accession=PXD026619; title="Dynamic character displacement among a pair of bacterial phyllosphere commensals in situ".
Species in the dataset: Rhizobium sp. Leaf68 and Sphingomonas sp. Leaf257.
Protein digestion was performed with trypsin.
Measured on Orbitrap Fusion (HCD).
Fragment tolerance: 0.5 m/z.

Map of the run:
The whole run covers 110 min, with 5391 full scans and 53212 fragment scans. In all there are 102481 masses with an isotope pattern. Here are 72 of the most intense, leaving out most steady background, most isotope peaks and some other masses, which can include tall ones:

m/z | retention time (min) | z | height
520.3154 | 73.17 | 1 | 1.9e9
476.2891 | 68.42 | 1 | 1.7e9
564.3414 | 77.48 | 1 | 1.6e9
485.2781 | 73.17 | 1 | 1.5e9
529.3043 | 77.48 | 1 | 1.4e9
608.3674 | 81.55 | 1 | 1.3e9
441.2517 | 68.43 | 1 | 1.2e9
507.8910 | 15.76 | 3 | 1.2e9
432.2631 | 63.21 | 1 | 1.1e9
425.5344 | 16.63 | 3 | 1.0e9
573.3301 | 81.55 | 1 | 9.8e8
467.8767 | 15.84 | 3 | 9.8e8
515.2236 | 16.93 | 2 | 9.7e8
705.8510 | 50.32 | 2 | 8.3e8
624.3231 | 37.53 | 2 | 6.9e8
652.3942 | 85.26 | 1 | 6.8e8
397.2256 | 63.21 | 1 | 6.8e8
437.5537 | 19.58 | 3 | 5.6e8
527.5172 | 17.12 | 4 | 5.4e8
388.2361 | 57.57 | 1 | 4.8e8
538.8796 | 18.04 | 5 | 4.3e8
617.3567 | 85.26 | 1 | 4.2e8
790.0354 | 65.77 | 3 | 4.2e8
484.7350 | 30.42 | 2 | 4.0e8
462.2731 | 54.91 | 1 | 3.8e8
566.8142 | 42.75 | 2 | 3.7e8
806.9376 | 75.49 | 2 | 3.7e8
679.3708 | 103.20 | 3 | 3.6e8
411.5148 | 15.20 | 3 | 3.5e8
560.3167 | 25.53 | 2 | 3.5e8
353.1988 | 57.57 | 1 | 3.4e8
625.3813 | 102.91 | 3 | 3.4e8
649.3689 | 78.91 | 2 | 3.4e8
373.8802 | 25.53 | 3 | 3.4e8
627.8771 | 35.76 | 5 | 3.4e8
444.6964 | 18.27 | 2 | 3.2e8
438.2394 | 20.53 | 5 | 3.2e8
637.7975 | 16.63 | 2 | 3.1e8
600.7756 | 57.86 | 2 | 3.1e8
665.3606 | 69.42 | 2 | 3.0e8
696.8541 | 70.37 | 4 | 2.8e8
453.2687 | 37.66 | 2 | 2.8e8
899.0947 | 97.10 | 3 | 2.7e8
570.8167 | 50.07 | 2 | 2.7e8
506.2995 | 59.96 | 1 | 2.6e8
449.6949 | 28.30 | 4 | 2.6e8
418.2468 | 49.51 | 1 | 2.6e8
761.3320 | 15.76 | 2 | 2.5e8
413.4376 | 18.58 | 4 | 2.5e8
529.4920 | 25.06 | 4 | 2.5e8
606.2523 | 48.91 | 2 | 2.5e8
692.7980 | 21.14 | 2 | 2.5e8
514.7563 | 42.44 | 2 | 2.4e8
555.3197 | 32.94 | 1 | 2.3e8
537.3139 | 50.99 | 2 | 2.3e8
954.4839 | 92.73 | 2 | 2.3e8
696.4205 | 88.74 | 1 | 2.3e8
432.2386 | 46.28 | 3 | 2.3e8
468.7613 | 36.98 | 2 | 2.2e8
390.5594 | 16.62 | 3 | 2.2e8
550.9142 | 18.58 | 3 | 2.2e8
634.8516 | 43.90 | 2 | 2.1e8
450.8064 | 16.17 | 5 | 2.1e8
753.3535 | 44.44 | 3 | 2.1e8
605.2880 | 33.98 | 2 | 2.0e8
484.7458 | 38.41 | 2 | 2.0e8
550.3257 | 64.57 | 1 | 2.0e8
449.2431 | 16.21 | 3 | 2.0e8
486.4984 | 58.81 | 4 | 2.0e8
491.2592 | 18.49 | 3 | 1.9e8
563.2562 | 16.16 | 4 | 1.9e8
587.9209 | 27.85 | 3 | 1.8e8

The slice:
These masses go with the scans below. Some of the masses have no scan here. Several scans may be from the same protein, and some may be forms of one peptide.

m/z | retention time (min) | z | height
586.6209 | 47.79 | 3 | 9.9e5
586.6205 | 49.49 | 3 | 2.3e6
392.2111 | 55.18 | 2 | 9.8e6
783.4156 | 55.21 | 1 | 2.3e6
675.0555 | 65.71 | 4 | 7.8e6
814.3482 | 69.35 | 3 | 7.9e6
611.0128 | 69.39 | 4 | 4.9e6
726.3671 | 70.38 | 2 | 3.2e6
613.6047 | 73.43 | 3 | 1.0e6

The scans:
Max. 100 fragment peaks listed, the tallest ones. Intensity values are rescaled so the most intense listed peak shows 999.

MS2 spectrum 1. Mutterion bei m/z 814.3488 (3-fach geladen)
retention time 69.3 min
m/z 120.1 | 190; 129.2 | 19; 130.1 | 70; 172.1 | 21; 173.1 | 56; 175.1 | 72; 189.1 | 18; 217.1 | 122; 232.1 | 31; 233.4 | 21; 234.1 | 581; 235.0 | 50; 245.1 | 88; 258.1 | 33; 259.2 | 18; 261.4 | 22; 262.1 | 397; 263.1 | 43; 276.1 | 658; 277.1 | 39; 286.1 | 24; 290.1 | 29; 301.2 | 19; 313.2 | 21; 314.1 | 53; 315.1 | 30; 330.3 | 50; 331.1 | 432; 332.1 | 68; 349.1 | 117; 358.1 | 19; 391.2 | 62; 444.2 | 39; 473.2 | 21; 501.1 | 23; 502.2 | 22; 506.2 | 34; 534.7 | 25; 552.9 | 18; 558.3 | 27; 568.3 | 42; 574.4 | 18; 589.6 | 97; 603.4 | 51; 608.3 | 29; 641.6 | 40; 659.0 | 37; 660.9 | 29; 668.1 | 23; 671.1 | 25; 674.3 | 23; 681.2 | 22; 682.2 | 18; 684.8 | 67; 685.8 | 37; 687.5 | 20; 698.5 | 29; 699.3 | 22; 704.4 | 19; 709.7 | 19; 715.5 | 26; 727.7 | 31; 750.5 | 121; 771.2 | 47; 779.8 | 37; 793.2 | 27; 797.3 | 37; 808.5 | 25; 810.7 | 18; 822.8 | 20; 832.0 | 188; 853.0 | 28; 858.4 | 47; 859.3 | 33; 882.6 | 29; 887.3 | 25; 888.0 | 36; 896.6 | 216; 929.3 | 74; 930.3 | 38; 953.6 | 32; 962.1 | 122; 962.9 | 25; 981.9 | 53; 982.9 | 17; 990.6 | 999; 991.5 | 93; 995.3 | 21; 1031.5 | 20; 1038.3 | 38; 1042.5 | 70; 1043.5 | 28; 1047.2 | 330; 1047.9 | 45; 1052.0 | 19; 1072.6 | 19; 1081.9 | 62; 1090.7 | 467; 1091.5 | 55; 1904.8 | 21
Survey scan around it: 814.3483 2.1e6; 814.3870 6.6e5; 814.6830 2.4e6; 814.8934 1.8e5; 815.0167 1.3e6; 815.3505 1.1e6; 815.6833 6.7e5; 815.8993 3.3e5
Best candidate: NFSIGMEYMYHQYRDDDTR
Probability correct: 99%
Protein: Outer membrane protein beta-barrel domain-containing protein (N4G62_15765, A0ABU5LU79, Sphingomonas sanguinis)
What each peak is: y15++ 990.6 | y2 276.1 | a2 234.1 | y17++ 1090.7 | b3-H2O 331.1 | b2 262.1 | y16++ 1047.2 | y13++ 896.6 | immonium F 120.1 | y12++ 832.0 | y14++ 962.1 | y11++ 750.5 | b3 349.1 | b2-NH3 245.1 | y1 175.1 | y10++ 684.8 | y3 391.2 | y9++ 603.4 | b4-H2O 444.2 | y4 506.2 | y2-H2O 258.1 | y8++ 534.7

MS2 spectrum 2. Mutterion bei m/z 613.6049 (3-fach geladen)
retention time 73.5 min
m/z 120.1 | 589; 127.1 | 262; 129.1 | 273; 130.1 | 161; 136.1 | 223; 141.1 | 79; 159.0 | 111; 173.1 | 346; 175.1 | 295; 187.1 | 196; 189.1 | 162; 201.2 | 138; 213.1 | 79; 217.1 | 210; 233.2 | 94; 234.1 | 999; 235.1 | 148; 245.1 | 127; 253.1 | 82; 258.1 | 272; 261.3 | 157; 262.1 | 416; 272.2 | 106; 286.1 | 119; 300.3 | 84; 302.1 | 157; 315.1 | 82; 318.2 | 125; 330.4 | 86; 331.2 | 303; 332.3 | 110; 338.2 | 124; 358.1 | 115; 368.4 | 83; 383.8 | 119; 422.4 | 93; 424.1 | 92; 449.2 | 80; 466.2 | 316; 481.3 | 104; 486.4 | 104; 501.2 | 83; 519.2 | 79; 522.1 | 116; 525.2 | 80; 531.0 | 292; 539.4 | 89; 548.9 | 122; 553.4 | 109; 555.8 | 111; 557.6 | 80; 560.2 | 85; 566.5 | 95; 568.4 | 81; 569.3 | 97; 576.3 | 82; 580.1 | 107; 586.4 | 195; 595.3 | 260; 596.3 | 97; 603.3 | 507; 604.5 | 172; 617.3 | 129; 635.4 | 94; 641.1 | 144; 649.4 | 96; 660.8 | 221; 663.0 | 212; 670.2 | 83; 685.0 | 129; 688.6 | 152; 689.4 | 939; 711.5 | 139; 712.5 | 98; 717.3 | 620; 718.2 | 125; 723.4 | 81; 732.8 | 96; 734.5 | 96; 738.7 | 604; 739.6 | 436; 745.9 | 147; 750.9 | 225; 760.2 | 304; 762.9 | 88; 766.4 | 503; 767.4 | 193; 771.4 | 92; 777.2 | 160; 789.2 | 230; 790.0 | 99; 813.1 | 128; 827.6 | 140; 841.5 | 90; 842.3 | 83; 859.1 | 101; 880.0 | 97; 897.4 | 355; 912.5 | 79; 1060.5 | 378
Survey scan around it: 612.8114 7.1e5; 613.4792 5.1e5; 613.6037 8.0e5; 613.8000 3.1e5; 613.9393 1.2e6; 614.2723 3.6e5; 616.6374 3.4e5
Relative to scan 1, the neutral mass is about 602.23 Da lighter. The peaks in common include that scan's b2 and y1. Shifted by that mass, divided by the ion's charge: scan 1's y12++ to 531.0 (y7++ here), y13++ to 595.3 (y8++ here), y14++ to 660.8 (y9++ here), y15++ to 689.4 (y10++ here), y16++ to 745.9 (y11++ here).
Best candidate: NFSIGMEYMYHQYR
Probability correct: 99%
Protein: Outer membrane protein beta-barrel domain-containing protein (N4G62_15765, A0ABU5LU79, Sphingomonas sanguinis)
What each peak is: a2 234.1 | y10++ 689.4 | immonium F 120.1 | y4 603.3 | y5 766.4 | b2 262.1 | y7 1060.5 | y6 897.4 | y3 466.2 | b3-H2O 331.2 | y1 175.1 | y7++ 531.0 | y8++ 595.3 | immonium Y 136.1 | y9++ 660.8 | y5 isotope 767.4 | y11++ 745.9 | b2-NH3 245.1 | y2 338.2 | b5 519.2

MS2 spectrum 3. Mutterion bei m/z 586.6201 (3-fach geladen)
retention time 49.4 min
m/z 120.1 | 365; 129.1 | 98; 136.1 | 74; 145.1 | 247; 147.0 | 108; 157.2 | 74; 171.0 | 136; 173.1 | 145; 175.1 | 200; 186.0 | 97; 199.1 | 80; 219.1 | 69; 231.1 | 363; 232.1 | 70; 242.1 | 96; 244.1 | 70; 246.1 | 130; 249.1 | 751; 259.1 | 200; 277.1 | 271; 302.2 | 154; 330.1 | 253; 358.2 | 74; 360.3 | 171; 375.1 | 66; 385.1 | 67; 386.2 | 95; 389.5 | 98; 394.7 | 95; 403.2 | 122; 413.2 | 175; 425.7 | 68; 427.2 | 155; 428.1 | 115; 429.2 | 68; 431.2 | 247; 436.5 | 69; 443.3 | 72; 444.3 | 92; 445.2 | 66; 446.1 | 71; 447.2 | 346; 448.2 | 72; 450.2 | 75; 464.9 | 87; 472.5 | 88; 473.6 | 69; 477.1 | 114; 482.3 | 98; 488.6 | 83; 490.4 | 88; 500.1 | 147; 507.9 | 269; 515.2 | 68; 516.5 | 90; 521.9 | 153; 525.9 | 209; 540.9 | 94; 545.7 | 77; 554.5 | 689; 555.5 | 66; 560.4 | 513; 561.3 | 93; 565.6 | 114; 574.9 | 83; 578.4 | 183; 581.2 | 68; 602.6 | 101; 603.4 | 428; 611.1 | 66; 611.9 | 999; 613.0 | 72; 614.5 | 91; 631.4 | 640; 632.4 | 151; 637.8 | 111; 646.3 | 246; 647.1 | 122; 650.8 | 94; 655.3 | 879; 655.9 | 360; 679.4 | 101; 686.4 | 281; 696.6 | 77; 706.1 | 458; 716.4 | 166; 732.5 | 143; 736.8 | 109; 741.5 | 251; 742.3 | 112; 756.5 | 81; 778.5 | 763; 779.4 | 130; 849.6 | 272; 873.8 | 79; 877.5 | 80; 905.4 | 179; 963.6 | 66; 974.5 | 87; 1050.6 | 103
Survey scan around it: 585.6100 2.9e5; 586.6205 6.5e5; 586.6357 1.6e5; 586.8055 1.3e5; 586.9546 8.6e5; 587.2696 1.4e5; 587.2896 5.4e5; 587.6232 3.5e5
Best candidate: EFATSN(deam)GSNAFALSGKR
Probability correct: 90%
Protein: Outer membrane protein beta-barrel domain-containing protein (N4G62_15765, A0ABU5LU79, Sphingomonas sanguinis)
What each peak is: y12++ 611.9 | y13++ 655.3 | y7 778.5 | a2 249.1 | y11++ 554.5 | y6 631.4 | y5 560.4 | y14++ 706.1 | immonium F 120.1 | y4 447.2 | y8 849.6 | b2 277.1 | b3-H2O 330.1 | y15++ 741.5 | b4-H2O 431.2 | y10++ 525.9 | b2-H2O 259.1 | y1 175.1 | y3 360.3 | y6 isotope 632.4 | y7 isotope 779.4 | y10 1050.6 | y9++ 482.3 | y5 isotope 561.3 | y1-H2O 157.2 | y4 isotope 448.2 | y9 963.6

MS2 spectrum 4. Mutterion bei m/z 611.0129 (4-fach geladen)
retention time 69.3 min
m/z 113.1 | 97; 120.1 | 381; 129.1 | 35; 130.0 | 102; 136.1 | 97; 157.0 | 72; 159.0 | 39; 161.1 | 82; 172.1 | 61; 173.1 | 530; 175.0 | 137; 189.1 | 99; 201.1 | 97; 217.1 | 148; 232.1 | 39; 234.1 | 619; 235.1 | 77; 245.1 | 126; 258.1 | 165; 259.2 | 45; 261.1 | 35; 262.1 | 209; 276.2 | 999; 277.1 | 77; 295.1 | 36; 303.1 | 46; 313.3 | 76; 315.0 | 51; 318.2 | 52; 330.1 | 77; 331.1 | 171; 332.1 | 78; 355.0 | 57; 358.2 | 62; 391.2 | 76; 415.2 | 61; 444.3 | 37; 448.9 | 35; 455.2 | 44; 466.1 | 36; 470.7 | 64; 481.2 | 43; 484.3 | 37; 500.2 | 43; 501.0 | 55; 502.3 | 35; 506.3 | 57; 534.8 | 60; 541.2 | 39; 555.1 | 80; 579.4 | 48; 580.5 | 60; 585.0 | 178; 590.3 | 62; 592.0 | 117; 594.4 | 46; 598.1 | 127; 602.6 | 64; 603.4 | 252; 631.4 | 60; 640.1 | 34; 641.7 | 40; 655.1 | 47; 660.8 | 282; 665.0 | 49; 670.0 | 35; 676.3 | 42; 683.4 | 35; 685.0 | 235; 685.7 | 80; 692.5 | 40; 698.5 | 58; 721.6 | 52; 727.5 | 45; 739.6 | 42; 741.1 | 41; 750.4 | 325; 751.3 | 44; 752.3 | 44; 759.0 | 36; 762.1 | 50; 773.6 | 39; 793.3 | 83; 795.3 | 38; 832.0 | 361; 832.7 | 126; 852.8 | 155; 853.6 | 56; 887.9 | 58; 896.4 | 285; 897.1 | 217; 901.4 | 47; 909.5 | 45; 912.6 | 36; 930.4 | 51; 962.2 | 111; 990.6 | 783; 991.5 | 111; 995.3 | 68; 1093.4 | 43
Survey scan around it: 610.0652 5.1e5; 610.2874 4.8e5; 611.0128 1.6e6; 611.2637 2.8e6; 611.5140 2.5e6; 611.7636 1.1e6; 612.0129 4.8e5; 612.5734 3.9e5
The same neutral mass as scan 1, in a different charge state and at about the same time. Shared peaks include scan 1's y4, y9++, y10++, y11++, y12++, y13++, y14++ and y15++.
Best candidate: NFSIGMEYMYHQYRDDDTR
Probability correct: 99%
Protein: Outer membrane protein beta-barrel domain-containing protein (N4G62_15765, A0ABU5LU79, Sphingomonas sanguinis)
What each peak is: y2 276.2 | y15++ 990.6 | a2 234.1 | immonium F 120.1 | y12++ 832.0 | y11++ 750.4 | y13++ 896.4 | y15+++ 660.8 | y9++ 603.4 | y10++ 685.0 | b2 262.1 | b3-H2O 331.1 | y2-H2O 258.1 | y1 175.0 | y13+++ 598.1 | b13++ 832.7 | b2-NH3 245.1 | y14++ 962.2 | immonium Y 136.1 | y3 391.2 | y4 506.3

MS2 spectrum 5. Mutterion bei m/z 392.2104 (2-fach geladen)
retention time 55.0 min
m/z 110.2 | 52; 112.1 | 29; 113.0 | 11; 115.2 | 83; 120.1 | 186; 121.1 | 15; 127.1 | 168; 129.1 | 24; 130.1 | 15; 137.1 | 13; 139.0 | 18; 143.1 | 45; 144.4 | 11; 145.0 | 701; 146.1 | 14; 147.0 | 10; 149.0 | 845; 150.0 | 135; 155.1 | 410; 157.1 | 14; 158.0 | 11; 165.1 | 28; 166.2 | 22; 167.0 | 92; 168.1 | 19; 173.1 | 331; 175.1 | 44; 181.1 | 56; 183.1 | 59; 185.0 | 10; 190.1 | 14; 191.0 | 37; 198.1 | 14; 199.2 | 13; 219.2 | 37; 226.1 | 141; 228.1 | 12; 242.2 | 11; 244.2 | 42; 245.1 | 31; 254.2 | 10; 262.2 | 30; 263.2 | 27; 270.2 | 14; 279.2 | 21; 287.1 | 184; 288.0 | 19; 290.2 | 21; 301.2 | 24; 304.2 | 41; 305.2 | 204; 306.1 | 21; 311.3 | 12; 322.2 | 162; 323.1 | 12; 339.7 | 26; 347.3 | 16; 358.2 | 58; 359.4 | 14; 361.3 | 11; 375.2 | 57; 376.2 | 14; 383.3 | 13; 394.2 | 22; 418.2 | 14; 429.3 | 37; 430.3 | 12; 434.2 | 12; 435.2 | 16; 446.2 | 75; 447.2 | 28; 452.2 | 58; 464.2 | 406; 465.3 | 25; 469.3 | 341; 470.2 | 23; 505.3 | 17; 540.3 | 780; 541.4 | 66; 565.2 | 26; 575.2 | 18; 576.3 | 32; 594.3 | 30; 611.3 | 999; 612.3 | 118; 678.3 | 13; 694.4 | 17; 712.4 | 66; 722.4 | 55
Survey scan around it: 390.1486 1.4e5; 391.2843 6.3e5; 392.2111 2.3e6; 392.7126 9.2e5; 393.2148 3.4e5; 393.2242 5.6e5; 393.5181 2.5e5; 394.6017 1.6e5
Best candidate: ATAAFRF
Probability correct: 99%
Protein: Outer membrane protein beta-barrel domain-containing protein (N4G62_15765, A0ABU5LU79, Sphingomonas sanguinis)
What each peak is: y5 611.3 | y4 540.3 | a2 145.0 | b2-H2O 155.1 | y3 469.3 | b2 173.1 | y2-NH3 305.2 | immonium F 120.1 | a4 287.1 | y2 322.2 | b3-H2O 226.1 | y5 isotope 612.3 | y6 712.4 | y4 isotope 541.4 | y3-NH3 452.2 | b3 244.2 | y2-H2O 304.2 | y5-NH3 594.3 | y3 isotope 470.2

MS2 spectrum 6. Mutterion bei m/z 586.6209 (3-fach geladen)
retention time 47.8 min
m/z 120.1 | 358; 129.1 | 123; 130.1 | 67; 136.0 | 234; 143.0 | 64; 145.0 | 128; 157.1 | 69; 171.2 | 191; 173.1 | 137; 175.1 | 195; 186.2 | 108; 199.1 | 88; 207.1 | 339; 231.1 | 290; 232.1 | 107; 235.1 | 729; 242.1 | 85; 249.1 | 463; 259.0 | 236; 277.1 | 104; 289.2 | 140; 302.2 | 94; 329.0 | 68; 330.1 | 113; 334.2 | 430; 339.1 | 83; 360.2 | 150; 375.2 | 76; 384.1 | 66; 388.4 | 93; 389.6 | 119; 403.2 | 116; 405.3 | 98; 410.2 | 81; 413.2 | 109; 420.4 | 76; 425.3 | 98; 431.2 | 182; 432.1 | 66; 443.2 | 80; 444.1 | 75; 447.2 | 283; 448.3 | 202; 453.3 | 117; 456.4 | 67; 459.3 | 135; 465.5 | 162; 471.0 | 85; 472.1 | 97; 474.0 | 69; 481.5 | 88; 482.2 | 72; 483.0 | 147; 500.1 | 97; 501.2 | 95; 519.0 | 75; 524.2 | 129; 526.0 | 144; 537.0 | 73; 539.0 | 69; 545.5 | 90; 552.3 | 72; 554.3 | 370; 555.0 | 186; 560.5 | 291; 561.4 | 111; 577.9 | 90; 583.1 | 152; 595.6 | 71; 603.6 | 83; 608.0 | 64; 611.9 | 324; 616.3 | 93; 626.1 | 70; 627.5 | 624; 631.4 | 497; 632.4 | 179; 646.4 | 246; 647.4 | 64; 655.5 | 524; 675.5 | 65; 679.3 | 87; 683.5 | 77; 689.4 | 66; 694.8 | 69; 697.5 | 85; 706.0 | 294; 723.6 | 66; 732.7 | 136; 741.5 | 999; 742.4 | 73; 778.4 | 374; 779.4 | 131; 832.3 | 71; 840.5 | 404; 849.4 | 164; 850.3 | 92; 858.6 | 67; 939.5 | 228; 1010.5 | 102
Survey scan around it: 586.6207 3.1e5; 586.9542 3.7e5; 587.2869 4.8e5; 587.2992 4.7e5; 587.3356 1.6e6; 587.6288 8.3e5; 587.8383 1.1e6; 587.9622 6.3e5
Same precursor as scan 3, but 2 min earlier. Recurring here: scan 3's y7, y8, y10++, y11++, y12++, y13++, y14++ and y15++.
Best candidate: EFATSN(deam)GSNAFALSGKR
Probability correct: 85%
Other candidates: EFATSNGSN(deam)AFALSGKR (prob. 5%); EFATSNGSN(deam)AFAISGKR (prob. 5%)
Protein: Outer membrane protein beta-barrel domain-containing protein (N4G62_15765, A0ABU5LU79, Sphingomonas sanguinis)
What each peak is (top candidate): y15++ 741.5 | y13++ 655.5 | y6 631.4 | a2 249.1 | y7 778.4 | y11++ 554.3 | immonium F 120.1 | y12++ 611.9 | y14++ 706.0 | y5 560.5 | y4 447.2 | y1 175.1 | b4-H2O 431.2 | y6 isotope 632.4 | y8 849.4 | y3 360.2 | y10++ 526.0 | y7 isotope 779.4 | b3-H2O 330.1 | y5 isotope 561.4 | b2 277.1 | y8++ 425.3 | y8 isotope 850.3 | y1-H2O 157.1 | b4-H2O isotope 432.1

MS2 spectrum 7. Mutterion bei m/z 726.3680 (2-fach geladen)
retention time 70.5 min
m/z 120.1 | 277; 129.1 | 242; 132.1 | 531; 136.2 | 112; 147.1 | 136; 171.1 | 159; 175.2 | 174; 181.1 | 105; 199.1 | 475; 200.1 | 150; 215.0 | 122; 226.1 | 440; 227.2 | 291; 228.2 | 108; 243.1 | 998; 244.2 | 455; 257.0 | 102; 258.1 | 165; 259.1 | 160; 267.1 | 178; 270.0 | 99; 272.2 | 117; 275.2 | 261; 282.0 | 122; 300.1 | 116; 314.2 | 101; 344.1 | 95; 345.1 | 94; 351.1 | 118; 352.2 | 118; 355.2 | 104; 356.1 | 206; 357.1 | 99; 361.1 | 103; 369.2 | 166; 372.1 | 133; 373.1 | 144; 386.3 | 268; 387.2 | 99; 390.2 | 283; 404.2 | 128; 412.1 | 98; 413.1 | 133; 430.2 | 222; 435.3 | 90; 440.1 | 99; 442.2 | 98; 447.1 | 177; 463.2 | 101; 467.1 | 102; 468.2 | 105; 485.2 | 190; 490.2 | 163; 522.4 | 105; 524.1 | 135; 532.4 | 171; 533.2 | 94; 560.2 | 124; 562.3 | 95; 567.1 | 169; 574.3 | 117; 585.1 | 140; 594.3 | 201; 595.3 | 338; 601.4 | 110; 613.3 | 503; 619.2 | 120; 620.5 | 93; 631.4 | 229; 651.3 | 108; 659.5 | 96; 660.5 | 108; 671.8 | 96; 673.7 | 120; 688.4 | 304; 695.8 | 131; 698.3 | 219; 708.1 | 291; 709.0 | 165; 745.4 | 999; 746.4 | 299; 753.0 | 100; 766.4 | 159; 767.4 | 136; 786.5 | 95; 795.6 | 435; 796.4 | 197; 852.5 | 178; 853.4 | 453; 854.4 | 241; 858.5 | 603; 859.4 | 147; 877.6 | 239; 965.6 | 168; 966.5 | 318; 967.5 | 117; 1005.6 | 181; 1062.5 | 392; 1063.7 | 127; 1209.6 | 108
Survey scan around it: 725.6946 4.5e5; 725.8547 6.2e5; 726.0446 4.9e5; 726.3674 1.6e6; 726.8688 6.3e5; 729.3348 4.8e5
Best candidate: NQFGFLGGGGIEQK
Probability correct: 99%
Protein: Outer membrane protein beta-barrel domain-containing protein (N4G62_15765, A0ABU5LU79, Sphingomonas sanguinis)
What each peak is: y8 745.4 | b2 243.1 | y9 858.5 | b2-NH3 226.1 | y11 1062.5 | y7 688.4 | b3 390.2 | immonium F 120.1 | y2 275.2 | y1-H2O 129.1 | y6 631.4 | b4-NH3 430.2 | b5 594.3 | y10 1005.6 | b4 447.1 | y9 isotope 859.4 | y1 147.1 | b3-H2O 372.1 | y3 404.2 | y5 574.3 | y12 1209.6

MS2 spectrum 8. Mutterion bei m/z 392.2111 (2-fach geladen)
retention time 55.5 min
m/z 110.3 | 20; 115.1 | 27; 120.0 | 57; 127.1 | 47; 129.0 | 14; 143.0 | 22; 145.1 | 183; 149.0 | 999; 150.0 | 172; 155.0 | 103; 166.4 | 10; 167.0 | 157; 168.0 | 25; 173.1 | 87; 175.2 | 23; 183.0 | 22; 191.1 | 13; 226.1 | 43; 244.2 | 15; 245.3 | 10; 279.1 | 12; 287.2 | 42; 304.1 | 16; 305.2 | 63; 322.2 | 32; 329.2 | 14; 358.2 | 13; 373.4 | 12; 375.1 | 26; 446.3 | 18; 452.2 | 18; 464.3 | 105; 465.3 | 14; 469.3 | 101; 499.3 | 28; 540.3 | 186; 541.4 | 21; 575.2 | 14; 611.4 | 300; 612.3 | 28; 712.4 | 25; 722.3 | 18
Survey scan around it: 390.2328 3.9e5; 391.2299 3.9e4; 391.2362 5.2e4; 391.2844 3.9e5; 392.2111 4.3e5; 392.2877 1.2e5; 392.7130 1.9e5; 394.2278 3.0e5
The same precursor as scan 5 and at about the same time. Recurring here: scan 5's b2, y2, y3, y4, y5 and y6.
Best candidate: ATAAFRF
Probability correct: 99%
Protein: Outer membrane protein beta-barrel domain-containing protein (N4G62_15765, A0ABU5LU79, Sphingomonas sanguinis)
What each peak is: y5 611.4 | y4 540.3 | a2 145.1 | b2-H2O 155.0 | y3 469.3 | b2 173.1 | y2-NH3 305.2 | immonium F 120.0 | b3-H2O 226.1 | a4 287.2 | y2 322.2 | y5 isotope 612.3 | y6 712.4 | y4 isotope 541.4

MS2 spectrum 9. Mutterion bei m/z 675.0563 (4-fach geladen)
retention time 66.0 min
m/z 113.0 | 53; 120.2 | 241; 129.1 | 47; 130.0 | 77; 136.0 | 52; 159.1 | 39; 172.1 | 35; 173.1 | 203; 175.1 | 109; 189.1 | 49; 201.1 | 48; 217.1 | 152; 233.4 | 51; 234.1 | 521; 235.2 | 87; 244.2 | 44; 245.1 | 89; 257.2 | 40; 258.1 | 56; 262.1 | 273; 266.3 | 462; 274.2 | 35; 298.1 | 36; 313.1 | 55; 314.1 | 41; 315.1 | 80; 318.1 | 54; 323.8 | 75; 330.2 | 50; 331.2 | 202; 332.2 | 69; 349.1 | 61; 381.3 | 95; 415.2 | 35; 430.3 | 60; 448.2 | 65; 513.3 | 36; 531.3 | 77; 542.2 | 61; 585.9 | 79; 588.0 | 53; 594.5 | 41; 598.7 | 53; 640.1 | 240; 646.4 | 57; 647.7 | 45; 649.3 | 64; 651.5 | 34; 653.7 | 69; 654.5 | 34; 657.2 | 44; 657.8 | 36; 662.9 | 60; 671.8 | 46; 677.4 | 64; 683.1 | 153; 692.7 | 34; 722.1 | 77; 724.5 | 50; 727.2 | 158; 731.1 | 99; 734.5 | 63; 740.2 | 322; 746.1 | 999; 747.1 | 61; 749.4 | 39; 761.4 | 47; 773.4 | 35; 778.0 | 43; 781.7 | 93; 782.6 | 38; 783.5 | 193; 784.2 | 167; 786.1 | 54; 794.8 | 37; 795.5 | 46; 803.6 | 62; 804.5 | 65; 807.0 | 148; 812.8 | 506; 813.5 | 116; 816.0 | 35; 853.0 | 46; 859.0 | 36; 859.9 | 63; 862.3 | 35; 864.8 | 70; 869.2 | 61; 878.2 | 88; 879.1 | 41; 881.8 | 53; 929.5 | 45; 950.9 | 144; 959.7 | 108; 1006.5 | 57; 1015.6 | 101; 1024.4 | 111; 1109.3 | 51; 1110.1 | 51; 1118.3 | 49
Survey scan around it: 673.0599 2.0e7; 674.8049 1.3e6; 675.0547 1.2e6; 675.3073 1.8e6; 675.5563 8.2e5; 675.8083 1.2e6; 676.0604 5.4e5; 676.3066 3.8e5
Best candidate: NFSIGMEYMYHQYRDDDTRVR as its M+1 isotope
Probability correct: 95%
Protein: Outer membrane protein beta-barrel domain-containing protein (N4G62_15765, A0ABU5LU79, Sphingomonas sanguinis)
What each peak is: y17+++ 746.1 | a2 234.1 | y12++ or y19+++ 812.8 | y4++ 266.3 | b2 262.1 | immonium F 120.2 | y14+++ or b15-H2O+++ 640.1 | b3-H2O 331.2 | y18+++ 783.5 | y15+++ 683.1 | y14-NH3++ or y14-H2O++ 950.9 | y15++ 1024.4 | y1 175.1 | y14++ or b15-H2O++ 959.7 | y11++ 731.1 | y6++ 381.3 | b2-NH3 245.1 | y13++ 878.2 | y4 531.3 | b3 349.1 | y3 430.3 | y5 646.4 | immonium Y 136.0 | y2 274.2

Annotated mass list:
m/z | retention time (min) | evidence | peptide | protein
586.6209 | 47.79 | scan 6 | EFATSN(deam)GSNAFALSGKR (site uncertain) | Outer membrane protein beta-barrel domain-containing protein (A0ABU5LU79)
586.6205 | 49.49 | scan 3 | EFATSN(deam)GSNAFALSGKR | Outer membrane protein beta-barrel domain-containing protein (A0ABU5LU79)
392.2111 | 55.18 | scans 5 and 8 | ATAAFRF | Outer membrane protein beta-barrel domain-containing protein (A0ABU5LU79)
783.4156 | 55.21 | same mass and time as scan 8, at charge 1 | ATAAFRF | Outer membrane protein beta-barrel domain-containing protein (A0ABU5LU79)
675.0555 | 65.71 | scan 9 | NFSIGMEYMYHQYRDDDTRVR as its M+1 isotope | Outer membrane protein beta-barrel domain-containing protein (A0ABU5LU79)
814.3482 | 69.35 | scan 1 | NFSIGMEYMYHQYRDDDTR | Outer membrane protein beta-barrel domain-containing protein (A0ABU5LU79)
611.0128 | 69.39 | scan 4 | NFSIGMEYMYHQYRDDDTR | Outer membrane protein beta-barrel domain-containing protein (A0ABU5LU79)
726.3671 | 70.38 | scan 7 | NQFGFLGGGGIEQK | Outer membrane protein beta-barrel domain-containing protein (A0ABU5LU79)
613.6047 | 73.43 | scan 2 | NFSIGMEYMYHQYR | Outer membrane protein beta-barrel domain-containing protein (A0ABU5LU79)

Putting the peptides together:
- Scans 1, 2, 3, 4, 5, 6, 7, 8 and 9: 6 peptides of Outer membrane protein beta-barrel domain-containing protein (N4G62_15765, A0ABU5LU79, Sphingomonas sanguinis). These scans cover residues 189-219, 223-243 and 280-286 of its 286 residues.